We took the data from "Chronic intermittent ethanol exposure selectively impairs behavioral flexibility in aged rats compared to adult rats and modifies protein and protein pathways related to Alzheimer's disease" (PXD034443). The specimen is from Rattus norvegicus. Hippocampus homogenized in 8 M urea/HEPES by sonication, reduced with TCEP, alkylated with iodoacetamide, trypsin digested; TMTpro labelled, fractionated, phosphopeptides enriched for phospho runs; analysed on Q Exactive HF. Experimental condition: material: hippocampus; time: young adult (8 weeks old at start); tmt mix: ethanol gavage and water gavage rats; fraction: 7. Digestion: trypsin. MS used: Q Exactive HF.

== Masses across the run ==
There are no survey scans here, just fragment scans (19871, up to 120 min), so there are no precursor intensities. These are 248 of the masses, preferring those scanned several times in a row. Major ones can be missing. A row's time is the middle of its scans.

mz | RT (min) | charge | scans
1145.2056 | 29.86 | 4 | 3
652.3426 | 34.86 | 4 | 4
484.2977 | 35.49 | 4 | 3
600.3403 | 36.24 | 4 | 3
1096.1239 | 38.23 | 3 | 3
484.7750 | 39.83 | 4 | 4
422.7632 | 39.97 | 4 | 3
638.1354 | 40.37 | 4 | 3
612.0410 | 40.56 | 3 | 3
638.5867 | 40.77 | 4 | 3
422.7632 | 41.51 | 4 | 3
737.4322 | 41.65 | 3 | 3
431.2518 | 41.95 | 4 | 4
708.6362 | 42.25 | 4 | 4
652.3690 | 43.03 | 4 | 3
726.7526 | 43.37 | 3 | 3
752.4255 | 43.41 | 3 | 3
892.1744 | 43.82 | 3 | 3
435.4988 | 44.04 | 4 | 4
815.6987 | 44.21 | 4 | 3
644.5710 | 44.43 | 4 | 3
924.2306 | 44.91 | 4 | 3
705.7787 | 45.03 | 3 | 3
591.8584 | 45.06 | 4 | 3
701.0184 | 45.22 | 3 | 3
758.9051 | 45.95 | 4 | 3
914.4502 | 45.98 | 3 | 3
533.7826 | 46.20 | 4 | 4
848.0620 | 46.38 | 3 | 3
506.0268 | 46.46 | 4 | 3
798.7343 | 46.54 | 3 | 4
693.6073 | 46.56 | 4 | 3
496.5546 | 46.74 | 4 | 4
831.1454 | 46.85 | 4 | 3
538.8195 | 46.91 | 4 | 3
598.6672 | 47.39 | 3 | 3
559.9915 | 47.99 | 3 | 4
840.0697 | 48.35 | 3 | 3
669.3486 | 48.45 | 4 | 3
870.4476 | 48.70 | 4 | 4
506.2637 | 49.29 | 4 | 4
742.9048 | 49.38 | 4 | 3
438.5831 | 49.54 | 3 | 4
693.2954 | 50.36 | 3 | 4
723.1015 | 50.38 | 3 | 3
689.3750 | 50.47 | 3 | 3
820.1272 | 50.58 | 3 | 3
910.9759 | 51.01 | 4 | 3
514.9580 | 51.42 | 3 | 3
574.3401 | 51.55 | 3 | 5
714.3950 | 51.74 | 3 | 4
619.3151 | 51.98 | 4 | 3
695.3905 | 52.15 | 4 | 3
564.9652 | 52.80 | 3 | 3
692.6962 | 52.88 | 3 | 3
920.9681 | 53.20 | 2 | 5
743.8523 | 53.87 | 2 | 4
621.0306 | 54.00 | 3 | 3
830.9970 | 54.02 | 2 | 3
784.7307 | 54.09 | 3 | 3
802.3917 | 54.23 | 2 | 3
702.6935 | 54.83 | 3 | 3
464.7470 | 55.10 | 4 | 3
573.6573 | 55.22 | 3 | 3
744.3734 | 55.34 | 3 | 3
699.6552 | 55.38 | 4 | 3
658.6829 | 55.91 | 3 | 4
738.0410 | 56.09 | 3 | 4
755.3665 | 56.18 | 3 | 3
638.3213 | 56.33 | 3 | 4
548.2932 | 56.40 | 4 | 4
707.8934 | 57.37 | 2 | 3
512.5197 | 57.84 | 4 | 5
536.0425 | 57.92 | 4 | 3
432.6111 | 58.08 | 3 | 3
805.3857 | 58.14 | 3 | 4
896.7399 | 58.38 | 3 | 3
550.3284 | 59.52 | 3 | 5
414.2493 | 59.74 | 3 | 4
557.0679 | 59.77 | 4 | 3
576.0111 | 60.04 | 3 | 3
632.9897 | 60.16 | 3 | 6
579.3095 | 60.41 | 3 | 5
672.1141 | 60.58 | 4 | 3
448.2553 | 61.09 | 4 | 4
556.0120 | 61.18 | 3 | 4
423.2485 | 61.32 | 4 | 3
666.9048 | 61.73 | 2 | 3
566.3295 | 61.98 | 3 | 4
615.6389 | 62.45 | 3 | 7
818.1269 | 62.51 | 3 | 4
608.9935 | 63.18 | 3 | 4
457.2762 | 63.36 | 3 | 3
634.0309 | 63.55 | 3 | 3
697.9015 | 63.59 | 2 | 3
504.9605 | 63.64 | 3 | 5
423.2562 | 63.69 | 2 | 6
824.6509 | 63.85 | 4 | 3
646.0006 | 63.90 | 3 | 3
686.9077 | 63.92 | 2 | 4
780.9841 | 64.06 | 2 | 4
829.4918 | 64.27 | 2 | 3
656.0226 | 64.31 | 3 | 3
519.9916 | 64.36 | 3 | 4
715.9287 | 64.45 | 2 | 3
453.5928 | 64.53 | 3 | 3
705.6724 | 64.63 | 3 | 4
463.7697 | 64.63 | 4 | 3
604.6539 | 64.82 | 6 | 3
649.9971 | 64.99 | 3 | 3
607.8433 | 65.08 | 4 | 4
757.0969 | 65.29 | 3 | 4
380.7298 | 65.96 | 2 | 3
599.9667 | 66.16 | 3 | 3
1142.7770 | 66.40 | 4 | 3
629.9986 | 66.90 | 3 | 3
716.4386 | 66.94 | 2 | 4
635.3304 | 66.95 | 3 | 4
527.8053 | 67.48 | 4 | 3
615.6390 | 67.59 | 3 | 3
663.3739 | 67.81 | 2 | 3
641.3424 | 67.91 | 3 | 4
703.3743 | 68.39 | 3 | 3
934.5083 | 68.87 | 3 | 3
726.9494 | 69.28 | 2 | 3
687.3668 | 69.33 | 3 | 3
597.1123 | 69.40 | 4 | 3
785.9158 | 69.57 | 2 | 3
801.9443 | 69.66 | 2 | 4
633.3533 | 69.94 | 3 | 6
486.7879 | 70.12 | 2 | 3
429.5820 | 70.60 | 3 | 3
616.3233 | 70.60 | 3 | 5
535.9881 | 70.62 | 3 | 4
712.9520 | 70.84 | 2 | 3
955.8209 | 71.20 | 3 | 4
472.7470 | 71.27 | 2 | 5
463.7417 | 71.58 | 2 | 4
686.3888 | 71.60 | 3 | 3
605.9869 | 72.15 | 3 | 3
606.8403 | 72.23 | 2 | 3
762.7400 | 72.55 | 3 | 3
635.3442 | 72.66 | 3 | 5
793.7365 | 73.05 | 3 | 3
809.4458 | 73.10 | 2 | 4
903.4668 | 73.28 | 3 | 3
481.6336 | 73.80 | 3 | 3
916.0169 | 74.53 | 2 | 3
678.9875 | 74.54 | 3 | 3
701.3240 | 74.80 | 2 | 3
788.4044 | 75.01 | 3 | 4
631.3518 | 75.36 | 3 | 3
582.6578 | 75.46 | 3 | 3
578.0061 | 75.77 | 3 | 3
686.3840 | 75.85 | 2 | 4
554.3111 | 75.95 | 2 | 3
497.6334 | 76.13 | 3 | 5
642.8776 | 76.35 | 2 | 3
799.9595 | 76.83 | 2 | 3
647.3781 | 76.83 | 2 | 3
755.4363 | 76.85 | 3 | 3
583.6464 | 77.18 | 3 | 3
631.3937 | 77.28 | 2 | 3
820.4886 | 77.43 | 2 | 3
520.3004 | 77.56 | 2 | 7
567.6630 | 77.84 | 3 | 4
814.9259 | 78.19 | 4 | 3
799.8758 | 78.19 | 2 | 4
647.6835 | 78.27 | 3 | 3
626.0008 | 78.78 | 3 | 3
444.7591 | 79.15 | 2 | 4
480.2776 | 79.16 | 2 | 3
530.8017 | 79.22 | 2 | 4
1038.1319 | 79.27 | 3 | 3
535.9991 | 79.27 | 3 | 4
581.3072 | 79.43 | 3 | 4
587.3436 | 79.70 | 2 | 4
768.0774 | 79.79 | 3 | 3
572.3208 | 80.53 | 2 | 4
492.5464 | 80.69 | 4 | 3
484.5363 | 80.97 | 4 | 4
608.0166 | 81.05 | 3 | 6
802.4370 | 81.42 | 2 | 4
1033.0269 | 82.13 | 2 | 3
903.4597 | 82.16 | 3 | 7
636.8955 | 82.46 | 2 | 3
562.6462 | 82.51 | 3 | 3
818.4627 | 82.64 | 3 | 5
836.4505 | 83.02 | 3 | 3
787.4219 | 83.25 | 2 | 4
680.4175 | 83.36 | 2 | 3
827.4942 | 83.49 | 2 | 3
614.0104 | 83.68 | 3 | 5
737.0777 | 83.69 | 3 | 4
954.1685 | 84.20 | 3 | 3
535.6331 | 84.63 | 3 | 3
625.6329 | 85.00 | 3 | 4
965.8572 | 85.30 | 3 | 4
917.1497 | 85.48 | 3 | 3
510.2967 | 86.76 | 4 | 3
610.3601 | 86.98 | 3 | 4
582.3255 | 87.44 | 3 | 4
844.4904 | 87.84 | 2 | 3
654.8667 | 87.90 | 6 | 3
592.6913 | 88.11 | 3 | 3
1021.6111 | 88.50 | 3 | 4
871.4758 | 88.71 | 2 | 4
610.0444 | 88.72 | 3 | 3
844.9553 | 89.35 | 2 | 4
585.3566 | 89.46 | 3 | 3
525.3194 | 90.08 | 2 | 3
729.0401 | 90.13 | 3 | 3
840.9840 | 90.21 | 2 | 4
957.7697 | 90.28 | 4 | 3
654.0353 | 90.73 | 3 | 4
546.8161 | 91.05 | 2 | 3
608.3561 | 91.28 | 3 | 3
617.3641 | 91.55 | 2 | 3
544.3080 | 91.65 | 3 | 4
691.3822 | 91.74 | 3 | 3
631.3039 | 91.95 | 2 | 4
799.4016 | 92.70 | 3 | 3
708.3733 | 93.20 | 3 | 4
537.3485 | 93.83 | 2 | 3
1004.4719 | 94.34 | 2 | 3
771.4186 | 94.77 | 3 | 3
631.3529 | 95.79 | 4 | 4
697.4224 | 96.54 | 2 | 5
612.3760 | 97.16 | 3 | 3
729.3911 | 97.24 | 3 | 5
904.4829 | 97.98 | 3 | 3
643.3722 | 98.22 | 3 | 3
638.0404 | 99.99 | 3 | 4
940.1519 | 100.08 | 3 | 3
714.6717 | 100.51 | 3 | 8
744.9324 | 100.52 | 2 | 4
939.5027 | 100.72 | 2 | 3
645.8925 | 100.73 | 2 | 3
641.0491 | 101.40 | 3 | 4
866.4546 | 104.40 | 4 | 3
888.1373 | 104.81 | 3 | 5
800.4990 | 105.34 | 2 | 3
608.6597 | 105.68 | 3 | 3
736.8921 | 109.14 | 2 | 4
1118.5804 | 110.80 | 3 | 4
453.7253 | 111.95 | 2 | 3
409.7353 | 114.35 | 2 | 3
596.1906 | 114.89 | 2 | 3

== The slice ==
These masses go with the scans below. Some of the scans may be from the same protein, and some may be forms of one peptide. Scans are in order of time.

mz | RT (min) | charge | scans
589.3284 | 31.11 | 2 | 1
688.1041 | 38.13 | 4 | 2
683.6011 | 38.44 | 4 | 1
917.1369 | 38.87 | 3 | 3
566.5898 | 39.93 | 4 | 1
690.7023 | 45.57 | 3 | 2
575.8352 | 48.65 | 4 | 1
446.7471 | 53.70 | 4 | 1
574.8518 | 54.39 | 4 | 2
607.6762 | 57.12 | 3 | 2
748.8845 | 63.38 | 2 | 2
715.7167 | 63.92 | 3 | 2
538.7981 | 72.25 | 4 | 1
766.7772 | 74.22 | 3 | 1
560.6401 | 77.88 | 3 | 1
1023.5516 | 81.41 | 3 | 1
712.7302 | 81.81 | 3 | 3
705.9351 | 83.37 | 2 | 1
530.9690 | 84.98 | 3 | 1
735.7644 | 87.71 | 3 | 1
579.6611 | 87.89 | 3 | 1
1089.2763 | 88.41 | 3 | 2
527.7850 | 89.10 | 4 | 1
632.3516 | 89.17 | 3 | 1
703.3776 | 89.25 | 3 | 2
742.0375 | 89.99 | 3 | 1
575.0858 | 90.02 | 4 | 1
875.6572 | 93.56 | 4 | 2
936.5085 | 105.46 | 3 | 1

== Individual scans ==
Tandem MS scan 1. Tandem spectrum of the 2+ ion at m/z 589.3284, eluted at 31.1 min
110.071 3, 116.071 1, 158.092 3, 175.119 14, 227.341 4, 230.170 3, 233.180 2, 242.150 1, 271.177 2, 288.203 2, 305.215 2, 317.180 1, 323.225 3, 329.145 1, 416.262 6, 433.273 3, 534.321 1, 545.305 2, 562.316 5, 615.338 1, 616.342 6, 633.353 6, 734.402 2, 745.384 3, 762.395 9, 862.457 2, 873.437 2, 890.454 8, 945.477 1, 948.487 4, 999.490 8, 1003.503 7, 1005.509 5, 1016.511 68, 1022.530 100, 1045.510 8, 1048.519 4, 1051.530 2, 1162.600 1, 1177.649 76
Match: (+304.21)-QEAEQLR (confident)
Protein: Guanine nucleotide-binding protein subunit beta-4 (Gnb4, O35353) (or a close relative)
Fragment assignments: 175.119 (y(1)), 288.203 (y(2)), 416.262 (y(3)), 545.305 (y(4)), 616.342 (y(5)), 745.384 (y(6)), 433.273 (b(1)), 562.316 (b(2)), 633.353 (b(3)), 762.395 (b(4)), 890.454 (b(5)), 158.092 (y(1)-NH3), 271.177 (y(2)-NH3), 615.338 (b(3)-H2O), 534.321 (a(2)), 734.402 (a(4)), 862.457 (a(5)), 1177.649 (precursor), 305.215 (intact tag)

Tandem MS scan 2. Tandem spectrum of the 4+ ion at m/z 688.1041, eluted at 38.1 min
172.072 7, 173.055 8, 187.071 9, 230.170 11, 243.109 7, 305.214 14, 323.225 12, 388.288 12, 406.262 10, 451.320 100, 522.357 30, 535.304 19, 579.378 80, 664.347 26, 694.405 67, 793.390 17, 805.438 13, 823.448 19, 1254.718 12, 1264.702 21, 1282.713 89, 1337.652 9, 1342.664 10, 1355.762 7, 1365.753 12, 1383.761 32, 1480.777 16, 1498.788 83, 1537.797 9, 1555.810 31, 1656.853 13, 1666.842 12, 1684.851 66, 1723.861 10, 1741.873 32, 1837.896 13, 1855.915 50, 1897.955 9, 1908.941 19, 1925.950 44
Match: (+304.21)-TEEEGK(+304.21)TDGEGNAEDGAK(+304.21) (confident)
Protein: Sodium channel regulatory subunit beta-2 (Scn2b, P54900)
Fragment assignments: 451.320 (y(1)), 522.357 (y(2)), 579.378 (y(3)), 694.405 (y(4)), 823.448 (y(5)), 406.262 (b(1)), 535.304 (b(2)), 664.347 (b(3)), 793.390 (b(4)), 1282.713 (b(6)), 1383.761 (b(7)), 1498.788 (b(8)), 1555.810 (b(9)), 1684.851 (b(10)), 1741.873 (b(11)), 1855.915 (b(12)), 805.438 (y(5)-H2O), 1264.702 (b(6)-H2O), 1365.753 (b(7)-H2O), 1480.777 (b(8)-H2O), 1537.797 (b(9)-H2O), 1666.842 (b(10)-H2O), 1723.861 (b(11)-H2O), 1837.896 (b(12)-H2O), 1908.941 (b(13)-H2O), 1254.718 (a(6)), 1355.762 (a(7)), 1656.853 (a(10)), 172.072 (GN internal), 173.055 (DG internal), 187.071 (EG internal), 243.109 (GNA internal), 305.214 (intact tag)

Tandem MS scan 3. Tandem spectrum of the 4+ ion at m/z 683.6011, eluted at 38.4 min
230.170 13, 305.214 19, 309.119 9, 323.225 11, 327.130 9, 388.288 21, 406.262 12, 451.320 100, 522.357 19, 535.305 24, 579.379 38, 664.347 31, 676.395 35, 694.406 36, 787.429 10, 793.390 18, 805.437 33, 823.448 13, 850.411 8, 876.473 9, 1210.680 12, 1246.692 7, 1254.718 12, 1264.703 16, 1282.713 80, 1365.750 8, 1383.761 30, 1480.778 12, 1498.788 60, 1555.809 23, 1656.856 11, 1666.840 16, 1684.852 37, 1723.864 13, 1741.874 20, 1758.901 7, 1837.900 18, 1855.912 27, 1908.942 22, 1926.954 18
Relative to scan 2, the neutral mass is about 18.01 Da lighter. Recurring here: that scan's b(9), b(10), b(11), b(12), y(1), y(2), y(3) and y(4). Moved by the same mass: that scan's y(5) to 805.437.
Match: (+304.21)-TEEEGK(+304.21)TDGEGNAE(-18.01)DGAK(+304.21) (tentative); (+304.21)-TEEEGK(+304.21)TDGEGNAED(-18.01)GAK(+304.21) (doubtful)
Same sequence; the site is what is uncertain.
Protein: Sodium channel regulatory subunit beta-2 (Scn2b, P54900)
Fragment assignments for the leading candidate: 451.320 (y(1)), 522.357 (y(2)), 579.379 (y(3)), 694.406 (y(4)), 805.437 (y(5)), 876.473 (y(6)), 406.262 (b(1)), 535.305 (b(2)), 664.347 (b(3)), 793.390 (b(4)), 850.411 (b(5)), 1282.713 (b(6)), 1383.761 (b(7)), 1498.788 (b(8)), 1555.809 (b(9)), 1684.852 (b(10)), 1741.874 (b(11)), 1855.912 (b(12)), 1926.954 (b(13)), 676.395 (y(4)-H2O), 787.429 (y(5)-H2O), 1264.703 (b(6)-H2O), 1365.750 (b(7)-H2O), 1480.778 (b(8)-H2O), 1666.840 (b(10)-H2O), 1723.864 (b(11)-H2O), 1837.900 (b(12)-H2O), 1908.942 (b(13)-H2O), 1254.718 (a(6)), 1656.856 (a(10)), 305.214 (intact tag)

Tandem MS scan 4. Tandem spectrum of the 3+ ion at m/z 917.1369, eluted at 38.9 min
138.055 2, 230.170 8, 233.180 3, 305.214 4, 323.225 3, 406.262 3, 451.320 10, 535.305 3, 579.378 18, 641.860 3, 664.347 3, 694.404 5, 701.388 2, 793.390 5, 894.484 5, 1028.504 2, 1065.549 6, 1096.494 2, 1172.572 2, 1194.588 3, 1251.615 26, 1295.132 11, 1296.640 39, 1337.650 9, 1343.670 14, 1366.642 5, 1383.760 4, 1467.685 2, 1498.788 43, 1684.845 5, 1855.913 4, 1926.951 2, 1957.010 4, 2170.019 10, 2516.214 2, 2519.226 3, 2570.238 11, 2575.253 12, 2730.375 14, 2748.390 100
Same neutral mass as scan 2, at another charge. Recurring here: scan 2's b(4), b(7), b(8), b(10), b(12), y(1), y(3) and y(4).
Match: (+304.21)-TEEEGK(+304.21)TDGEGNAEDGAK(+304.21) (confident)
Protein: Sodium channel regulatory subunit beta-2 (Scn2b, P54900)
Fragment assignments: 451.320 (y(1)), 579.378 (y(3)), 694.404 (y(4)), 894.484 (y(6)), 1065.549 (y(8)), 1194.588 (y(9)), 1251.615 (y(10)), 1366.642 (y(11)), 1467.685 (y(12)), 1957.010 (y(14)), 1172.572 (y(17)^2), 406.262 (b(1)), 535.305 (b(2)), 664.347 (b(3)), 793.390 (b(4)), 641.860 (b(6)^2), 1383.760 (b(7)), 1498.788 (b(8)), 1684.845 (b(10)), 1855.913 (b(12)), 1926.951 (b(13)), 1028.504 (b(14)^2), 305.214 (intact tag)

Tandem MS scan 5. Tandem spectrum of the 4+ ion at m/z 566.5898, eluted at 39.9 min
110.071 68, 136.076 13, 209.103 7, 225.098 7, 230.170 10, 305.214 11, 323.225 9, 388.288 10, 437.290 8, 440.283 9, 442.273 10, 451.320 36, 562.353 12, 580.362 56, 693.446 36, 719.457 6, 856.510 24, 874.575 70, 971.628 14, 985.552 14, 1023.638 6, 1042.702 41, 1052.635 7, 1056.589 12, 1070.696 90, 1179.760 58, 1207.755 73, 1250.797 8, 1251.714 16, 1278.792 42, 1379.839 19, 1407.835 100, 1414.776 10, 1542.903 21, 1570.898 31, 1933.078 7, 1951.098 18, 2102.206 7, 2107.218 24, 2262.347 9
Match: (+304.21)-HK(+304.21)PVHAEYLEK(+304.21) (confident)
Protein: Diphosphoinositol polyphosphate phosphohydrolase 3-alpha (Nudt11, D3ZYH3)
Fragment assignments: 451.320 (y(1)), 580.362 (y(2)), 693.446 (y(3)), 856.510 (y(4)), 985.552 (y(5)), 1056.589 (y(6)), 442.273 (b(1)), 874.575 (b(2)), 971.628 (b(3)), 1070.696 (b(4)), 1207.755 (b(5)), 1278.792 (b(6)), 1407.835 (b(7)), 1570.898 (b(8)), 562.353 (y(2)-H2O), 1042.702 (a(4)), 1179.760 (a(5)), 1250.797 (a(6)), 1379.839 (a(7)), 1542.903 (a(8)), 209.103 (HA internal), 110.071 (imm. H), 136.076 (imm. Y), 305.214 (intact tag)

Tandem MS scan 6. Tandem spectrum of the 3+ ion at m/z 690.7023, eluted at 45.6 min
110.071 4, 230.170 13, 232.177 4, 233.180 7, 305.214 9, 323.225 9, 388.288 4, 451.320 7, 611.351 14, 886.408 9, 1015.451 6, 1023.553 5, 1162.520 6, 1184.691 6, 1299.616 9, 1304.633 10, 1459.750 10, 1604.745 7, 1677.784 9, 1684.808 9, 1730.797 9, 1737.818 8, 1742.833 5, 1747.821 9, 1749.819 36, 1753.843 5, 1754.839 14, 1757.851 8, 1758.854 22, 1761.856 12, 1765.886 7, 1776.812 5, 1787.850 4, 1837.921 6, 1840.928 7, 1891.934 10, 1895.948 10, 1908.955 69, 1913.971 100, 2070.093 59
Match: (+304.21)-GNK(+304.21)FEC(+57.02)DC(+57.02)K(+304.21) (fairly confident)
Protein: Leucine-rich repeat LGI family, member 2 (Lgi2, B5DF14)
Fragment assignments: 451.320 (y(1)), 611.351 (y(2)), 886.408 (y(4)), 1015.451 (y(5)), 1162.520 (y(6)), 1184.691 (b(5)), 1459.750 (b(7)), 2070.093 (precursor), 305.214 (intact tag)

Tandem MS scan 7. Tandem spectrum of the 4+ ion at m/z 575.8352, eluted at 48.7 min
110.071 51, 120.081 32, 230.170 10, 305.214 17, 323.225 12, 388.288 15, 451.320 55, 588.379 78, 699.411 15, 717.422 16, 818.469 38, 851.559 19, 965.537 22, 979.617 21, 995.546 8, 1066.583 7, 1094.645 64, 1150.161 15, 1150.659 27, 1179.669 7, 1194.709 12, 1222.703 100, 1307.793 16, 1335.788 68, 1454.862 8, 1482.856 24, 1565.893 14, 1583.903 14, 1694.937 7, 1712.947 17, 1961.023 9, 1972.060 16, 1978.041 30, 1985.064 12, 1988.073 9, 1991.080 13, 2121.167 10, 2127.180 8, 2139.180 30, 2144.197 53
Match: (+304.21)-NK(+304.21)QDQLFTEHK(+304.21) (confident)
Protein: GATOR2 complex protein WDR24 (Wdr24, A0A8I6AND7)
Fragment assignments: 451.320 (y(1)), 588.379 (y(2)), 717.422 (y(3)), 818.469 (y(4)), 965.537 (y(5)), 851.559 (b(2)), 979.617 (b(3)), 1094.645 (b(4)), 1222.703 (b(5)), 1335.788 (b(6)), 1482.856 (b(7)), 1583.903 (b(8)), 1712.947 (b(9)), 699.411 (y(3)-H2O), 1565.893 (b(8)-H2O), 1694.937 (b(9)-H2O), 1194.709 (a(5)), 1307.793 (a(6)), 1454.862 (a(7)), 1150.659 (precursor^2), 110.071 (imm. H), 120.081 (imm. F), 305.214 (intact tag)

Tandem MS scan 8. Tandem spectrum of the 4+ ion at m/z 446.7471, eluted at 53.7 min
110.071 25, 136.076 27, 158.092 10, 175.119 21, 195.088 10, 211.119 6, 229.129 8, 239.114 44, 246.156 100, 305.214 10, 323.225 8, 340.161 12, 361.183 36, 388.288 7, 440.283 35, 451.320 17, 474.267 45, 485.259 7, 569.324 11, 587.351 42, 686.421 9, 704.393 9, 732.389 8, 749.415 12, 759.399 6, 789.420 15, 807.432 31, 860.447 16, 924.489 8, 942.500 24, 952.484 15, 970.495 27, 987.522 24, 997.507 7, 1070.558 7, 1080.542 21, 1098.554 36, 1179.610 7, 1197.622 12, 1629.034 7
Match: (+304.21)-THTYYQVLIDAR (confident)
Protein: DNA polymerase delta interacting protein 2 (Poldip2, A0A8I6A984)
Fragment assignments: 175.119 (y(1)), 246.156 (y(2)), 361.183 (y(3)), 474.267 (y(4)), 587.351 (y(5)), 686.421 (y(6)), 807.432 (b(4)), 970.495 (b(5)), 1098.554 (b(6)), 1197.622 (b(7)), 158.092 (y(1)-NH3), 229.129 (y(2)-NH3), 789.420 (b(4)-H2O), 952.484 (b(5)-H2O), 1080.542 (b(6)-H2O), 1179.610 (b(7)-H2O), 942.500 (a(5)), 1070.558 (a(6)), 211.119 (HT-CO internal), 239.114 (HT internal), 110.071 (imm. H), 136.076 (imm. Y), 305.214 (intact tag)

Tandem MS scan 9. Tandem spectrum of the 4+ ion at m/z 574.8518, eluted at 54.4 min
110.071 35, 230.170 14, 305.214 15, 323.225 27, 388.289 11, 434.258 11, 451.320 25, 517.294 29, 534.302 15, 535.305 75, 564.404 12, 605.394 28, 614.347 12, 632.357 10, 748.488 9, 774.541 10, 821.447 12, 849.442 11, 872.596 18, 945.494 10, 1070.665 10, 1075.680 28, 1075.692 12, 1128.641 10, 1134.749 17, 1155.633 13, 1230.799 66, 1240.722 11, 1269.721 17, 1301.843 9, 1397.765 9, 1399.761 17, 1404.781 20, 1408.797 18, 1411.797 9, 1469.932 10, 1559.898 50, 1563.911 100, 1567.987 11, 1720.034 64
Match: (+304.21)-ETPPPPAAPPK(+304.21)PGK(+304.21) (confident)
Protein: Ras association (RalGDS/AF-6) and pleckstrin homology domains 1 (Raph1, A0A8I6A272)
Fragment assignments: 451.320 (y(1)), 605.394 (y(3)), 1134.749 (y(5)), 1567.987 (y(10)), 434.258 (b(1)), 535.305 (b(2)), 632.357 (b(3)), 517.294 (b(2)-H2O), 614.347 (b(3)-H2O), 305.214 (intact tag)

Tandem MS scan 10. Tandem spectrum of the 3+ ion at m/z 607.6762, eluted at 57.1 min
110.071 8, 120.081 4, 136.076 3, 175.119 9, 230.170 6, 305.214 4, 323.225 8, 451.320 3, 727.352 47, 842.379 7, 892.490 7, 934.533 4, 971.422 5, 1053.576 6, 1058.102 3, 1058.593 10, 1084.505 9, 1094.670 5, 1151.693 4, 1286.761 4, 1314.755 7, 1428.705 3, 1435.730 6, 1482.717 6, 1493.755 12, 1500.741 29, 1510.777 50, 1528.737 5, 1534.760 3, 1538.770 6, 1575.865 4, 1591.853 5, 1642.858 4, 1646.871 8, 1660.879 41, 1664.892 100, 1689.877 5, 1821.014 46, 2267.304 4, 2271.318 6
Match: (+304.21)-K(+304.21)LEDGYFGGAR (confident)
Protein: Phosphorylase b kinase regulatory subunit (Phka2, A0A8I6A710)
Fragment assignments: 175.119 (y(1)), 727.352 (y(7)), 842.379 (y(8)), 971.422 (y(9)), 1084.505 (y(10)), 1094.670 (b(4)), 1151.693 (b(5)), 1314.755 (b(6)), 1575.865 (b(9)), 1286.761 (a(6)), 1821.014 (precursor), 120.081 (imm. F), 136.076 (imm. Y), 305.214 (intact tag)

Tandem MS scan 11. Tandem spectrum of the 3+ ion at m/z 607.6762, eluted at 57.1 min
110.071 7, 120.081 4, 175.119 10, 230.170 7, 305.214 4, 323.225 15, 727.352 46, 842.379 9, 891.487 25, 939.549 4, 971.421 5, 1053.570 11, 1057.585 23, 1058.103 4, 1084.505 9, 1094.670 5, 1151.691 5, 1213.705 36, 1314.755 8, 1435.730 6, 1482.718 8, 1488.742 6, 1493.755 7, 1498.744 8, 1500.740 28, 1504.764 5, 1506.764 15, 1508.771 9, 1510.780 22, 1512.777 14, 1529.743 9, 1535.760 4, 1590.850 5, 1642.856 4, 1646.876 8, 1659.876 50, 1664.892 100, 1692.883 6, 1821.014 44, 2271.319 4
The same precursor as scan 10 and at about the same time. The peaks in common include that scan's b(4), b(5), b(6), y(1), y(7), y(8), y(9) and y(10).
Match: (+304.21)-K(+304.21)LEDGYFGGAR (confident)
Protein: Phosphorylase b kinase regulatory subunit (Phka2, A0A8I6A710)
Fragment assignments: 175.119 (y(1)), 727.352 (y(7)), 842.379 (y(8)), 971.421 (y(9)), 1084.505 (y(10)), 1094.670 (b(4)), 1151.691 (b(5)), 1314.755 (b(6)), 1821.014 (precursor), 120.081 (imm. F), 305.214 (intact tag)

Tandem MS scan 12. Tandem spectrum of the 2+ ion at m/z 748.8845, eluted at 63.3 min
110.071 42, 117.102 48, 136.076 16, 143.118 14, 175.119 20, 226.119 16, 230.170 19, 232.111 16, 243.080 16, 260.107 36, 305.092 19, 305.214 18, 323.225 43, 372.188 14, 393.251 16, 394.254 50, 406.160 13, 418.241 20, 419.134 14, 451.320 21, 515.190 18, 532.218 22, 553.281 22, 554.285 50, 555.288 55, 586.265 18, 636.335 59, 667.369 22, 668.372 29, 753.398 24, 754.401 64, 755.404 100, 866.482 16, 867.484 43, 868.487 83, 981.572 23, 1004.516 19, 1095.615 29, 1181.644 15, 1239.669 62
Match: none found

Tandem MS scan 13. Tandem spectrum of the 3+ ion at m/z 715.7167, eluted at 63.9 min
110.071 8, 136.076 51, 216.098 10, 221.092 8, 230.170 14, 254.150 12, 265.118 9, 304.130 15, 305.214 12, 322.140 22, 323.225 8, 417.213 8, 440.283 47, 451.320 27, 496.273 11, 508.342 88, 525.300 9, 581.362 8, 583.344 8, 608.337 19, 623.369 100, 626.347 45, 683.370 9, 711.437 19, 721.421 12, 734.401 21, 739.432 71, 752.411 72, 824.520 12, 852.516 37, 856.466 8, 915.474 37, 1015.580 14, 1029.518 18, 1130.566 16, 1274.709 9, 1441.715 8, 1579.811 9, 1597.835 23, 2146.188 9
Match: (+304.21)-YGTLIYTNYEN(+0.98)GK(+304.21) (confident)
Protein: Glutathione S-transferase P (Gstp1, P04906)
Fragment assignments: 451.320 (y(1)), 508.342 (y(2)), 623.369 (y(3)), 752.411 (y(4)), 915.474 (y(5)), 1029.518 (y(6)), 1130.566 (y(7)), 525.300 (b(2)), 626.347 (b(3)), 739.432 (b(4)), 852.516 (b(5)), 1015.580 (b(6)), 734.401 (y(4)-H2O), 608.337 (b(3)-H2O), 721.421 (b(4)-H2O), 440.283 (a(1)), 711.437 (a(4)), 824.520 (a(5)), 216.098 (TN internal), 265.118 (YT internal), 136.076 (imm. Y), 305.214 (intact tag)

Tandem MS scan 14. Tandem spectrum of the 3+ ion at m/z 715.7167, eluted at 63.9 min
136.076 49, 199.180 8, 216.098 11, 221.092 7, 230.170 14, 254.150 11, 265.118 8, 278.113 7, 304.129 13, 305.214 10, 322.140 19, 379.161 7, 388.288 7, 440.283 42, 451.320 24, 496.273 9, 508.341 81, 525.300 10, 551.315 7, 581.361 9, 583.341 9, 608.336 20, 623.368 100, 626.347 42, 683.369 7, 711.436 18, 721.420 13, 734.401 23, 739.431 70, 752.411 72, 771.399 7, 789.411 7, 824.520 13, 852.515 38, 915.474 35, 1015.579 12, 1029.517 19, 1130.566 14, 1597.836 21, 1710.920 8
The same precursor as scan 13 and at about the same time. Recurring here: scan 13's b(6), y(1), y(2), y(3), y(4), y(5), y(6) and y(7).
Match: (+304.21)-YGTLIYTNYEN(+0.98)GK(+304.21) (confident)
Protein: Glutathione S-transferase P (Gstp1, P04906)
Fragment assignments: 451.320 (y(1)), 508.341 (y(2)), 623.368 (y(3)), 752.411 (y(4)), 915.474 (y(5)), 1029.517 (y(6)), 1130.566 (y(7)), 525.300 (b(2)), 626.347 (b(3)), 739.431 (b(4)), 852.515 (b(5)), 1015.579 (b(6)), 734.401 (y(4)-H2O), 608.336 (b(3)-H2O), 721.420 (b(4)-H2O), 440.283 (a(1)), 711.436 (a(4)), 824.520 (a(5)), 216.098 (TN internal), 265.118 (YT internal), 278.113 (NY internal), 379.161 (YTN internal), 136.076 (imm. Y), 305.214 (intact tag)

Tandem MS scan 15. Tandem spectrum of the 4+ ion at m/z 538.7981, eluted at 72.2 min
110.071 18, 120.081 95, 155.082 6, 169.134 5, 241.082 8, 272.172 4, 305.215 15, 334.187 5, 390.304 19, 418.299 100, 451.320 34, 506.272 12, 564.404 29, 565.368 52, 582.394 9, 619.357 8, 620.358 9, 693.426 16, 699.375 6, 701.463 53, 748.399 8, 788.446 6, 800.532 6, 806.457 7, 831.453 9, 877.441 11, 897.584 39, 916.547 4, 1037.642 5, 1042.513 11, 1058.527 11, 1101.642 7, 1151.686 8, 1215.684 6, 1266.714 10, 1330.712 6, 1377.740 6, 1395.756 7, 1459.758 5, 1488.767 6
Match: (+304.21)-LFQEDNGM(+15.99)PVHLK(+304.21) (confident)
Protein: Cytochrome c oxidase subunit 7A2, mitochondrial (Cox7a2, P35171)
Fragment assignments: 451.320 (y(1)), 564.404 (y(2)), 701.463 (y(3)), 800.532 (y(4)), 897.584 (y(5)), 1101.642 (y(7)), 1215.684 (y(8)), 1330.712 (y(9)), 1459.758 (y(10)), 418.299 (b(1)), 565.368 (b(2)), 693.426 (b(3)), 1037.642 (y(7)-CH4SO), 1151.686 (y(8)-CH4SO), 1266.714 (y(9)-CH4SO), 1395.756 (y(10)-CH4SO), 390.304 (a(1)), 334.187 (PVH internal), 110.071 (imm. H), 120.081 (imm. F), 305.215 (intact tag)

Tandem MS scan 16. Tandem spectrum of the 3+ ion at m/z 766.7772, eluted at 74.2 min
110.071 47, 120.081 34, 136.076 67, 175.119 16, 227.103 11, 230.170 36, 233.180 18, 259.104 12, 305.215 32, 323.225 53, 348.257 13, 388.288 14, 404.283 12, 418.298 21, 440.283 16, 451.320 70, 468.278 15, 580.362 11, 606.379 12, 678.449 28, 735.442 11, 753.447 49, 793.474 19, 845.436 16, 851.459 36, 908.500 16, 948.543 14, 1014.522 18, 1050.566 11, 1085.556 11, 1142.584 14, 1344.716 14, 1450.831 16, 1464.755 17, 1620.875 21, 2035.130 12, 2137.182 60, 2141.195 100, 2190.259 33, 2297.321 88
Match: (+304.21)-YFTELK(+304.21)DDQVK(+304.21) (confident)
Protein: Hexokinase-1 (Hk1, P05708)
Fragment assignments: 451.320 (y(1)), 678.449 (y(3)), 793.474 (y(4)), 908.500 (y(5)), 468.278 (b(1)), 845.436 (b(4)), 1620.875 (b(8)), 440.283 (a(1)), 120.081 (imm. F), 136.076 (imm. Y), 305.215 (intact tag)

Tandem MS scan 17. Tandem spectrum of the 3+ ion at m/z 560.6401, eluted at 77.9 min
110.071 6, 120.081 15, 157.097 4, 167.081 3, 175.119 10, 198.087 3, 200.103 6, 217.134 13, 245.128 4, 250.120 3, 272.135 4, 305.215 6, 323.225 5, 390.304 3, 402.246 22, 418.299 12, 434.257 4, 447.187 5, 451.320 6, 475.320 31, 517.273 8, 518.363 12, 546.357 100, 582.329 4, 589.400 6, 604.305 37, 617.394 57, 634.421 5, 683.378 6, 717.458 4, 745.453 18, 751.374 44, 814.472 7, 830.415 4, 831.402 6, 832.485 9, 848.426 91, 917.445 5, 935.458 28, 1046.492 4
Match: (+304.21)-LGAAQSPFSDLNR (confident)
Protein: Similar to RIKEN cDNA 2010107G23 (Predicted), isoform CRA_a (Fam241b, F7EPJ6)
Fragment assignments: 175.119 (y(1)), 402.246 (y(3)), 517.273 (y(4)), 604.305 (y(5)), 751.374 (y(6)), 848.426 (y(7)), 935.458 (y(8)), 418.299 (b(1)), 475.320 (b(2)), 546.357 (b(3)), 617.394 (b(4)), 745.453 (b(5)), 832.485 (b(6)), 272.135 (y(2)-NH3), 830.415 (y(7)-H2O), 831.402 (y(7)-NH3), 917.445 (y(8)-H2O), 1046.492 (y(9)-NH3), 814.472 (b(6)-H2O), 390.304 (a(1)), 518.363 (a(3)), 589.400 (a(4)), 717.458 (a(5)), 200.103 (AQ internal), 217.134 (PF-CO internal), 245.128 (PF internal), 447.187 (PFSD internal), 120.081 (imm. F), 305.215 (intact tag)

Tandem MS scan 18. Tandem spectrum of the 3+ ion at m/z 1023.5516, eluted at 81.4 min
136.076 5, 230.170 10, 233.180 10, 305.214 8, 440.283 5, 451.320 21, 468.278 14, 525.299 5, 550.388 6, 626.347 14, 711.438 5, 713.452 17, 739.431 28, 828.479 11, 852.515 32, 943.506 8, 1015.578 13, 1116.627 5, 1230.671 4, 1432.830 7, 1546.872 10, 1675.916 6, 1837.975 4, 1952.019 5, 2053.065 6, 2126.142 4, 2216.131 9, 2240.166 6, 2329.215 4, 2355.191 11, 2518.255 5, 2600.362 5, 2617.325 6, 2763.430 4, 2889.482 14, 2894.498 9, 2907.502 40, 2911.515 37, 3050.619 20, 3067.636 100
Relative to scan 13, the neutral mass is about 923.50 Da heavier. Shared peaks include that scan's b(2), b(3), b(4), b(5), b(6) and y(1). Shifted by that mass: that scan's y(3) to 1546.872 (y(8) here), y(4) to 1675.916 (y(9) here).
Match: (+304.21)-YGTLIYTNYENGK(+304.21)DDYVK(+304.21) (confident)
Protein: Glutathione S-transferase P (Gstp1, P04906)
Fragment assignments: 451.320 (y(1)), 550.388 (y(2)), 713.452 (y(3)), 828.479 (y(4)), 943.506 (y(5)), 1432.830 (y(7)), 1546.872 (y(8)), 1675.916 (y(9)), 468.278 (b(1)), 525.299 (b(2)), 626.347 (b(3)), 739.431 (b(4)), 852.515 (b(5)), 1015.578 (b(6)), 1116.627 (b(7)), 1230.671 (b(8)), 2126.142 (b(13)), 440.283 (a(1)), 711.438 (a(4)), 136.076 (imm. Y), 305.214 (intact tag)

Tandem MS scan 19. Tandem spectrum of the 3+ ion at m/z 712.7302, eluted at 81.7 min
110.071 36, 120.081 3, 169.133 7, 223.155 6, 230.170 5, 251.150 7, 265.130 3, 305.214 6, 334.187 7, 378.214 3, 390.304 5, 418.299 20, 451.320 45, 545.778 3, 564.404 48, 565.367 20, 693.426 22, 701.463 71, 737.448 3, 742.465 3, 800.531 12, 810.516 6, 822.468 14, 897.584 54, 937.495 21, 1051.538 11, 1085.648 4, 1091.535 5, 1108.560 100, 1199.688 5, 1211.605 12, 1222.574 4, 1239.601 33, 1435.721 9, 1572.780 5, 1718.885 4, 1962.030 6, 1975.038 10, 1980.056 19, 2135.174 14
Compared with scan 15, the neutral mass is about 15.99 Da lighter. The peaks in common include scan 15's b(1), b(2), b(3), y(1), y(2), y(3), y(4) and y(5). Shifted by that mass: that scan's y(7) to 1085.648, y(8) to 1199.688.
Match: (+304.21)-LFQEDNGMPVHLK(+304.21) (confident)
Protein: Cytochrome c oxidase subunit 7A2, mitochondrial (Cox7a2, P35171)
Fragment assignments: 451.320 (y(1)), 564.404 (y(2)), 701.463 (y(3)), 800.531 (y(4)), 897.584 (y(5)), 1085.648 (y(7)), 1199.688 (y(8)), 1718.885 (y(12)), 418.299 (b(1)), 565.367 (b(2)), 693.426 (b(3)), 822.468 (b(4)), 937.495 (b(5)), 1051.538 (b(6)), 1108.560 (b(7)), 1239.601 (b(8)), 1435.721 (b(10)), 1572.780 (b(11)), 1091.535 (b(7)-NH3), 1222.574 (b(8)-NH3), 390.304 (a(1)), 1211.605 (a(8)), 223.155 (HL-CO internal), 251.150 (HL internal), 334.187 (PVH internal), 110.071 (imm. H), 120.081 (imm. F), 305.214 (intact tag)

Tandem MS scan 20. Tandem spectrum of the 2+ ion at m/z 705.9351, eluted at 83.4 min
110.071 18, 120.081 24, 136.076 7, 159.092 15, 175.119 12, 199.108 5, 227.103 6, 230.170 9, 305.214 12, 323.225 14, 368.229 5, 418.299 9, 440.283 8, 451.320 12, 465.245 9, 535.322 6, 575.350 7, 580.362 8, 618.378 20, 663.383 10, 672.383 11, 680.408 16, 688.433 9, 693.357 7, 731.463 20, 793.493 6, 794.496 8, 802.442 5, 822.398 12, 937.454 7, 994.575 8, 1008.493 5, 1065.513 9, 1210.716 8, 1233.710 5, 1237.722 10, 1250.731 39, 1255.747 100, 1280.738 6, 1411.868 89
Match: (+304.21)-LAELPPTPLR (fairly confident)
Protein: Neuron navigator 1 (Nav1, D4A5I4)
Fragment assignments: 175.119 (y(1)), 680.408 (y(6)), 793.493 (y(7)), 418.299 (b(1)), 618.378 (b(3)), 731.463 (b(4)), 368.229 (y(3)-NH3), 663.383 (y(6)-NH3), 305.214 (intact tag)

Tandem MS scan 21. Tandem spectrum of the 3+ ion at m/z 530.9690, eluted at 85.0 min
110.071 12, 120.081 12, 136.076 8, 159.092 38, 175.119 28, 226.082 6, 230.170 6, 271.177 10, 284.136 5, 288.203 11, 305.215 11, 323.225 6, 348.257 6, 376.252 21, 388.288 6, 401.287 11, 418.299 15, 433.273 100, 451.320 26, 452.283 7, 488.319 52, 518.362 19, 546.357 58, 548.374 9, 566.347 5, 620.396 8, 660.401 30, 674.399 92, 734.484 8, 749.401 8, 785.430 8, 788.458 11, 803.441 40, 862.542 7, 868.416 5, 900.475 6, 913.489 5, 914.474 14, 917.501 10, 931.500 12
Match: (+304.21)-AGLNQEWSLIR (confident)
Protein: Phosphorylase b kinase regulatory subunit (Phka2, A0A8I6A710)
Fragment assignments: 175.119 (y(1)), 288.203 (y(2)), 401.287 (y(3)), 488.319 (y(4)), 674.399 (y(5)), 803.441 (y(6)), 931.500 (y(7)), 376.252 (b(1)), 433.273 (b(2)), 546.357 (b(3)), 660.401 (b(4)), 788.458 (b(5)), 917.501 (b(6)), 271.177 (y(2)-NH3), 785.430 (y(6)-H2O), 913.489 (y(7)-H2O), 914.474 (y(7)-NH3), 900.475 (b(6)-NH3), 348.257 (a(1)), 518.362 (a(3)), 159.092 (imm. W), 305.215 (intact tag)

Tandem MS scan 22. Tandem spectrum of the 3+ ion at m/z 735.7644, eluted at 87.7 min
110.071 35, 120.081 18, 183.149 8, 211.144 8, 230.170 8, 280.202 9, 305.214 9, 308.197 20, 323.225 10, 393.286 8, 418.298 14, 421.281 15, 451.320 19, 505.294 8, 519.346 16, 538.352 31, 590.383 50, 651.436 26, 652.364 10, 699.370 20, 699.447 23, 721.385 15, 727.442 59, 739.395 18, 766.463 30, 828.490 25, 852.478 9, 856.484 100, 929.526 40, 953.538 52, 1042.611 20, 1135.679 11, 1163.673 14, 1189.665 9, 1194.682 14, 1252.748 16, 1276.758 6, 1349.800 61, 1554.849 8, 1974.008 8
Match: (+304.21)-LTAHEPPLLYDLSK(+304.21) (confident)
Protein: Arylsulfatase A (Arsa, F7FF93)
Fragment assignments: 451.320 (y(1)), 538.352 (y(2)), 651.436 (y(3)), 766.463 (y(4)), 929.526 (y(5)), 1042.611 (y(6)), 1252.748 (y(8)), 1349.800 (y(9)), 418.298 (b(1)), 519.346 (b(2)), 590.383 (b(3)), 727.442 (b(4)), 856.484 (b(5)), 953.538 (b(6)), 1163.673 (b(8)), 1276.758 (b(9)), 1554.849 (b(11)), 699.447 (a(4)), 828.490 (a(5)), 1135.679 (a(8)), 183.149 (PL-CO internal), 211.144 (PL internal), 308.197 (PPL internal), 421.281 (PPLL internal), 699.370 (PPLLYD internal), 110.071 (imm. H), 305.214 (intact tag)

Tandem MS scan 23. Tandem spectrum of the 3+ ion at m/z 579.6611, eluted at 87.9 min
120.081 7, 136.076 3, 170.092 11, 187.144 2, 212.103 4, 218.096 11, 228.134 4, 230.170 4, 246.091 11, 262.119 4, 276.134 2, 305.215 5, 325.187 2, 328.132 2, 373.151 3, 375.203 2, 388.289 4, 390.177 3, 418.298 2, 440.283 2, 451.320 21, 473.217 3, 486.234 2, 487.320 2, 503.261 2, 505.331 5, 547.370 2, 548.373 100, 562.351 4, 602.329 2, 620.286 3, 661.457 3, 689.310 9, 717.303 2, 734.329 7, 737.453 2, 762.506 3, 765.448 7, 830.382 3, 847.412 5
Match: NMVQFNLQTLPK(+304.21) (confident)
Protein: Eukaryotic translation initiation factor 3 subunit D (Eif3d, Q6AYK8)
Fragment assignments: 451.320 (y(1)), 548.373 (y(2)), 661.457 (y(3)), 762.506 (y(4)), 246.091 (b(2)), 473.217 (b(4)), 620.286 (b(5)), 734.329 (b(6)), 847.412 (b(7)), 328.132 (b(3)-NH3), 717.303 (b(6)-NH3), 830.382 (b(7)-NH3), 218.096 (a(2)), 228.134 (VQ internal), 262.119 (FN internal), 276.134 (QF internal), 375.203 (VQF internal), 390.177 (QFN internal), 503.261 (QFNL internal), 120.081 (imm. F), 305.215 (intact tag)

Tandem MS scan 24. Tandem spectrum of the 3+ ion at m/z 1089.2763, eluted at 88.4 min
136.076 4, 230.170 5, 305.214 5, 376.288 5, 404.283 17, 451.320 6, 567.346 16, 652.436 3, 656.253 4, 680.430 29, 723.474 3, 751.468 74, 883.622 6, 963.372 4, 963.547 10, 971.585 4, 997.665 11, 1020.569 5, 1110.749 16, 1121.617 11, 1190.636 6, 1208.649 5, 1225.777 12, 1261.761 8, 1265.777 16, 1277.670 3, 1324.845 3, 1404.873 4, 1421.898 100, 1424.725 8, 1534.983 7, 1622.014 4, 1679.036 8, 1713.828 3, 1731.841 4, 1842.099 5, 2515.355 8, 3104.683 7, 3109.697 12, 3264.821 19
Match: (+304.21)-VYLAPDGTSSEYGSIPVDINK(+304.21)K(+304.21) (confident)
Protein: Plexin-B2 (Plxnb2, A6K7K6)
Fragment assignments: 451.320 (y(1)), 883.622 (y(2)), 997.665 (y(3)), 1110.749 (y(4)), 1225.777 (y(5)), 1324.845 (y(6)), 1421.898 (y(7)), 1534.983 (y(8)), 1622.014 (y(9)), 1679.036 (y(10)), 1842.099 (y(11)), 2515.355 (y(18)), 404.283 (b(1)), 567.346 (b(2)), 680.430 (b(3)), 751.468 (b(4)), 963.547 (b(6)), 1020.569 (b(7)), 1121.617 (b(8)), 1208.649 (b(9)), 1424.725 (b(11)), 1731.841 (b(14)), 1404.873 (y(7)-NH3), 1190.636 (b(9)-H2O), 1277.670 (b(10)-H2O), 1713.828 (b(14)-H2O), 376.288 (a(1)), 652.436 (a(3)), 723.474 (a(4)), 971.585 (PVDINK(+304.21) internal), 136.076 (imm. Y), 305.214 (intact tag)

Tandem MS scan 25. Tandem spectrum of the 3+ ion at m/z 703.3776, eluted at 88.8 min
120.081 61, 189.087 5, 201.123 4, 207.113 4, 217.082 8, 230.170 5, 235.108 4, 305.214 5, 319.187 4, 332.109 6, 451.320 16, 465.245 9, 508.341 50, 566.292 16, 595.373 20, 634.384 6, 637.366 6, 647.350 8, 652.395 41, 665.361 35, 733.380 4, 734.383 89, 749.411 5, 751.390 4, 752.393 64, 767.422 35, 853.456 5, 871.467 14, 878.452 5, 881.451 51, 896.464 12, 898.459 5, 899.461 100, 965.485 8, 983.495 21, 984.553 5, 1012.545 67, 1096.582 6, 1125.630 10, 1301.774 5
Match: (+304.21)-C(+57.02)TVSFLLSEDGSGK(+304.21) (confident)
Protein: Hexokinase-1 (Hk1, P05708)
Fragment assignments: 451.320 (y(1)), 508.341 (y(2)), 595.373 (y(3)), 652.395 (y(4)), 767.422 (y(5)), 896.464 (y(6)), 983.495 (y(7)), 1096.582 (y(8)), 465.245 (b(1)), 566.292 (b(2)), 665.361 (b(3)), 752.393 (b(4)), 899.461 (b(5)), 1012.545 (b(6)), 1125.630 (b(7)), 634.384 (y(4)-H2O), 749.411 (y(5)-H2O), 878.452 (y(6)-H2O), 965.485 (y(7)-H2O), 647.350 (b(3)-H2O), 734.383 (b(4)-H2O), 881.451 (b(5)-H2O), 637.366 (a(3)), 871.467 (a(5)), 984.553 (a(6)), 189.087 (SE-CO internal), 201.123 (TV internal), 207.113 (SF-CO internal), 217.082 (SE internal), 235.108 (SF internal), 332.109 (SED internal), 120.081 (imm. F), 305.214 (intact tag)

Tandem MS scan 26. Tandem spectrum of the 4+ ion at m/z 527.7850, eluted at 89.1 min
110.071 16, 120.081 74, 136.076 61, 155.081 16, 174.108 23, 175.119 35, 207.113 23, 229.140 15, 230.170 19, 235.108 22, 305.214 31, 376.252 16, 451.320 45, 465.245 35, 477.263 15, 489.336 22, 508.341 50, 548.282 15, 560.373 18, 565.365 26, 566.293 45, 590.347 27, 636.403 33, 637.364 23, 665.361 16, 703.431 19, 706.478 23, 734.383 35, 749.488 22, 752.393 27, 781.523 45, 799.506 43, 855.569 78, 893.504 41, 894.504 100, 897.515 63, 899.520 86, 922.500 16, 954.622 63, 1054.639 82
Same neutral mass as scan 25, at another charge and at about the same time. Shared peaks include scan 25's b(1), b(2), b(3), b(4), y(1) and y(2).
Match: (+304.21)-C(+57.02)TVSFLLSEDGSGK(+304.21) (fairly confident)
Protein: Hexokinase-1 (Hk1, P05708)
Fragment assignments: 451.320 (y(1)), 508.341 (y(2)), 465.245 (b(1)), 566.293 (b(2)), 665.361 (b(3)), 752.393 (b(4)), 548.282 (b(2)-H2O), 734.383 (b(4)-H2O), 637.364 (a(3)), 120.081 (imm. F), 305.214 (intact tag)

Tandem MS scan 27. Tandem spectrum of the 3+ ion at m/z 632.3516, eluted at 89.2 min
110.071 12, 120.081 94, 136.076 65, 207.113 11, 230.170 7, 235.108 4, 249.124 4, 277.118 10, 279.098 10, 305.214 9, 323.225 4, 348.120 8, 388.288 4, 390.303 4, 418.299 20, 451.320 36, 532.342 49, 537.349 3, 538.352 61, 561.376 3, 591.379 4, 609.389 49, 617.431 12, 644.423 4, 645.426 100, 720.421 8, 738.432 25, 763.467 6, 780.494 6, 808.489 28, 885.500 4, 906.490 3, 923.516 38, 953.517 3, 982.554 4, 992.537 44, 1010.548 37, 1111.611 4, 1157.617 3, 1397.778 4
Match: (+304.21)-INLYDSFEASK(+304.21) (confident)
Protein: Glutamate receptor ionotropic, kainate 2 (Grik2, P42260)
Fragment assignments: 451.320 (y(1)), 538.352 (y(2)), 609.389 (y(3)), 738.432 (y(4)), 885.500 (y(5)), 418.299 (b(1)), 532.342 (b(2)), 645.426 (b(3)), 808.489 (b(4)), 923.516 (b(5)), 1010.548 (b(6)), 1157.617 (b(7)), 591.379 (y(3)-H2O), 720.421 (y(4)-H2O), 906.490 (b(5)-NH3), 992.537 (b(6)-H2O), 390.303 (a(1)), 617.431 (a(3)), 780.494 (a(4)), 982.554 (a(6)), 207.113 (SF-CO internal), 235.108 (SF internal), 249.124 (FE-CO internal), 277.118 (FE internal), 279.098 (YD internal), 120.081 (imm. F), 136.076 (imm. Y), 305.214 (intact tag)

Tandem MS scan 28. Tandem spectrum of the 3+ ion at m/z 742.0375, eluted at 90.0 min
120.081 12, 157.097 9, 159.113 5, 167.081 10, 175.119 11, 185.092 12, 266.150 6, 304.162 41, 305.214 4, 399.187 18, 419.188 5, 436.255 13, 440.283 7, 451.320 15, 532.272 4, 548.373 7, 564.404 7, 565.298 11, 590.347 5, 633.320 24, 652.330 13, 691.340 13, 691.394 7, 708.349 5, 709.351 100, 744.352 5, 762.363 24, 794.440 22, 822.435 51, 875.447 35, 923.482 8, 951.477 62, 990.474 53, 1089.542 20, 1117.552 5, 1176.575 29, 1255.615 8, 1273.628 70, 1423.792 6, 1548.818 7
Match: (+304.21)-MESGIEPSVDLETLDER (confident)
Protein: BWK-1 (Gid8, A0A8I6AEK9)
Fragment assignments: 175.119 (y(1)), 304.162 (y(2)), 419.188 (y(3)), 532.272 (y(4)), 633.320 (y(5)), 762.363 (y(6)), 875.447 (y(7)), 990.474 (y(8)), 1089.542 (y(9)), 1176.575 (y(10)), 1273.628 (y(11)), 436.255 (b(1)), 565.298 (b(2)), 652.330 (b(3)), 709.351 (b(4)), 822.435 (b(5)), 951.477 (b(6)), 744.352 (y(6)-H2O), 1255.615 (y(11)-H2O), 691.340 (b(4)-H2O), 1117.552 (b(8)-H2O), 794.440 (a(5)), 923.482 (a(6)), 157.097 (PS-CO internal), 167.081 (PS-H2O internal), 185.092 (PS internal), 399.187 (PSVD internal), 305.214 (intact tag)

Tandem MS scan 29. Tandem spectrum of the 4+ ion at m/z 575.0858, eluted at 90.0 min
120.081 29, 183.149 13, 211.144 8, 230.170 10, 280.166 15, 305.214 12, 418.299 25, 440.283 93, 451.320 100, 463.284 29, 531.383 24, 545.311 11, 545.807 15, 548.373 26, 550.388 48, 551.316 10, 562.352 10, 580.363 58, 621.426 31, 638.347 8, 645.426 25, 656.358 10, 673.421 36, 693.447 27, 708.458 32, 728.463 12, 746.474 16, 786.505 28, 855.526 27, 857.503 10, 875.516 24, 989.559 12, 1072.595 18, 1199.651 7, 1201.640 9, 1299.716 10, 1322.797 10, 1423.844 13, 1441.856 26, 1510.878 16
Match: (+304.21)-ILNTENTQVSSIIEK(+304.21) (confident)
Protein: Glutamate receptor ionotropic, kainate 2 (Grik2, P42260)
Fragment assignments: 451.320 (y(1)), 580.363 (y(2)), 693.447 (y(3)), 418.299 (b(1)), 531.383 (b(2)), 645.426 (b(3)), 746.474 (b(4)), 875.516 (b(5)), 989.559 (b(6)), 562.352 (y(2)-H2O), 728.463 (b(4)-H2O), 857.503 (b(5)-H2O), 1072.595 (b(7)-H2O), 1201.640 (b(8)-NH3), 1299.716 (b(9)-H2O), 305.214 (intact tag)

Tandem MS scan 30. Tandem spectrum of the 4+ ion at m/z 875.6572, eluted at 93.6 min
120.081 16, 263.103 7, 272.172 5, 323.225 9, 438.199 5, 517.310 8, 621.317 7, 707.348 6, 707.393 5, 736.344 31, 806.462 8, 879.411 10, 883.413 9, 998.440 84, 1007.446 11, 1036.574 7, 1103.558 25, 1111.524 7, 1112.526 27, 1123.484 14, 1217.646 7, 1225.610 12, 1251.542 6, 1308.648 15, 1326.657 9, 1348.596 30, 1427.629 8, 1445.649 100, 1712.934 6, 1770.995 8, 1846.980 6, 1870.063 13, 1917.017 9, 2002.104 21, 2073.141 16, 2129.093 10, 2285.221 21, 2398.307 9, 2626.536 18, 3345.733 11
Match: (+304.21)-DNSDFDLLTVSETANEPPQDEGNSFNSPR (fairly confident)
Protein: Eukaryotic translation initiation factor 3 subunit D (Eif3d, Q6AYK8)
Fragment assignments: 272.172 (y(2)), 707.348 (y(6)), 1007.446 (y(9)), 621.317 (b(3)), 736.344 (b(4)), 883.413 (b(5)), 998.440 (b(6)), 1111.524 (b(7)), 1427.629 (y(13)-NH3), 438.199 (NEPP internal), 120.081 (imm. F)

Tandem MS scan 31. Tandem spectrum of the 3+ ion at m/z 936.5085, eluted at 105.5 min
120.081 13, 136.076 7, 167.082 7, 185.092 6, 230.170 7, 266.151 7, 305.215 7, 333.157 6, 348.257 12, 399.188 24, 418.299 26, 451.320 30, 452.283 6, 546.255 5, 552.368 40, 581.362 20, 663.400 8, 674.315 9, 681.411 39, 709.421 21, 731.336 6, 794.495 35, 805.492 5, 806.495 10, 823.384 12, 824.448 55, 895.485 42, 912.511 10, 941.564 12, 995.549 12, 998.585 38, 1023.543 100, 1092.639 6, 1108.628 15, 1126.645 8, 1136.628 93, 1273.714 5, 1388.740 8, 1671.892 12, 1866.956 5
Match: (+304.21)-LYQDAQLPSVDFQGFLETK(+304.21) (confident)
Protein: Trimethyllysine dioxygenase, mitochondrial (Tmlhe, Q91ZW6)
Fragment assignments: 451.320 (y(1)), 552.368 (y(2)), 681.411 (y(3)), 794.495 (y(4)), 941.564 (y(5)), 998.585 (y(6)), 1126.645 (y(7)), 1273.714 (y(8)), 1388.740 (y(9)), 1671.892 (y(12)), 418.299 (b(1)), 581.362 (b(2)), 709.421 (b(3)), 824.448 (b(4)), 895.485 (b(5)), 1023.543 (b(6)), 1136.628 (b(7)), 1866.956 (b(14)), 663.400 (y(3)-H2O), 1108.628 (y(7)-H2O), 995.549 (a(6)), 167.082 (PS-H2O internal), 185.092 (PS internal), 333.157 (FQG internal), 399.188 (PSVD internal), 546.255 (PSVDF internal), 674.315 (PSVDFQ internal), 120.081 (imm. F), 136.076 (imm. Y), 305.215 (intact tag)

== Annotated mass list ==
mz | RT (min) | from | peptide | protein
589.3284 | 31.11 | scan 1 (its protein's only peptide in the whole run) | (+304.21)-QEAEQLR | Gnb4 (or a close relative) (rests on one peptide)
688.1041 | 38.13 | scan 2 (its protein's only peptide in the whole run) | (+304.21)-TEEEGK(+304.21)TDGEGNAEDGAK(+304.21) | Scn2b (rests on one peptide)
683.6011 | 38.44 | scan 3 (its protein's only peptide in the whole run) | (+304.21)-TEEEGK(+304.21)TDGEGNAE(-18.01)DGAK(+304.21) (site uncertain) | Scn2b (rests on one peptide)
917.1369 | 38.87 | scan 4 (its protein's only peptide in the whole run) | (+304.21)-TEEEGK(+304.21)TDGEGNAEDGAK(+304.21) | Scn2b (rests on one peptide)
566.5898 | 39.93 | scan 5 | (+304.21)-HK(+304.21)PVHAEYLEK(+304.21) | Nudt11
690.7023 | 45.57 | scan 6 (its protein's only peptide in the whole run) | (+304.21)-GNK(+304.21)FEC(+57.02)DC(+57.02)K(+304.21) | Lgi2 (rests on one peptide)
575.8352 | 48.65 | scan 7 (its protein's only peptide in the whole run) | (+304.21)-NK(+304.21)QDQLFTEHK(+304.21) | Wdr24 (rests on one peptide)
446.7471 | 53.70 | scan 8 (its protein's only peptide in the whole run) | (+304.21)-THTYYQVLIDAR | Poldip2 (rests on one peptide)
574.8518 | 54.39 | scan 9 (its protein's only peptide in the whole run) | (+304.21)-ETPPPPAAPPK(+304.21)PGK(+304.21) | Raph1 (rests on one peptide)
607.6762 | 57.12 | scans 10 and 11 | (+304.21)-K(+304.21)LEDGYFGGAR | Phka2
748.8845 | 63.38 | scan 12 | unknown | -
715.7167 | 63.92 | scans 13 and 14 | (+304.21)-YGTLIYTNYEN(+0.98)GK(+304.21) | Gstp1
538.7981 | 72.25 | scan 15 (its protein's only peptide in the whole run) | (+304.21)-LFQEDNGM(+15.99)PVHLK(+304.21) | Cox7a2 (rests on one peptide)
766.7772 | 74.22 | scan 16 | (+304.21)-YFTELK(+304.21)DDQVK(+304.21) | Hk1
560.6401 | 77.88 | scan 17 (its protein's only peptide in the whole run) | (+304.21)-LGAAQSPFSDLNR | Fam241b (rests on one peptide)
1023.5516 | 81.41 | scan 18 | (+304.21)-YGTLIYTNYENGK(+304.21)DDYVK(+304.21) | Gstp1
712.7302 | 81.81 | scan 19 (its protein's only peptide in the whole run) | (+304.21)-LFQEDNGMPVHLK(+304.21) | Cox7a2 (rests on one peptide)
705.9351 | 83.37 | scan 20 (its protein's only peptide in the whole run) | (+304.21)-LAELPPTPLR | Nav1 (rests on one peptide)
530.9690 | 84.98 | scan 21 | (+304.21)-AGLNQEWSLIR | Phka2
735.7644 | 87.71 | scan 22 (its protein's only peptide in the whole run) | (+304.21)-LTAHEPPLLYDLSK(+304.21) | Arsa (rests on one peptide)
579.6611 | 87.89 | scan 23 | NMVQFNLQTLPK(+304.21) | Eif3d
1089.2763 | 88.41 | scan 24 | (+304.21)-VYLAPDGTSSEYGSIPVDINK(+304.21)K(+304.21) | Plxnb2
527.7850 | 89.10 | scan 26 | (+304.21)-C(+57.02)TVSFLLSEDGSGK(+304.21) | Hk1
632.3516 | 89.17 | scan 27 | (+304.21)-INLYDSFEASK(+304.21) | Grik2
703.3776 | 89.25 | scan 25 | (+304.21)-C(+57.02)TVSFLLSEDGSGK(+304.21) | Hk1
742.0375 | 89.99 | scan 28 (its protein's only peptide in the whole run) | (+304.21)-MESGIEPSVDLETLDER | Gid8 (rests on one peptide)
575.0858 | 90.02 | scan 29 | (+304.21)-ILNTENTQVSSIIEK(+304.21) | Grik2
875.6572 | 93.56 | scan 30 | (+304.21)-DNSDFDLLTVSETANEPPQDEGNSFNSPR | Eif3d
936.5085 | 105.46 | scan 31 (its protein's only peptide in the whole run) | (+304.21)-LYQDAQLPSVDFQGFLETK(+304.21) | Tmlhe (rests on one peptide)

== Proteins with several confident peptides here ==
- Scans 10, 11 and 21: 2 peptides of Phosphorylase b kinase regulatory subunit (Phka2, A0A8I6A710). These scans cover residues 588-598 and 814-824 of its 1234 residues.
- Scans 13, 14 and 18: 2 peptides of Glutathione S-transferase P (Gstp1, P04906). These scans cover residues 104-121 of its 210 residues.
- Scans 16, 25 and 26: 2 peptides of Hexokinase-1 (Hk1, P05708). These scans cover residues 10-20 and 886-899 of its 918 residues.
- Scans 23 and 30: 2 peptides of Eukaryotic translation initiation factor 3 subunit D (Eif3d, Q6AYK8). These scans cover residues 113-124 and 282-310 of its 548 residues.
- Scans 27 and 29: 2 peptides of Glutamate receptor ionotropic, kainate 2 (Grik2, P42260). These scans cover residues 83-93 and 281-295 of its 908 residues.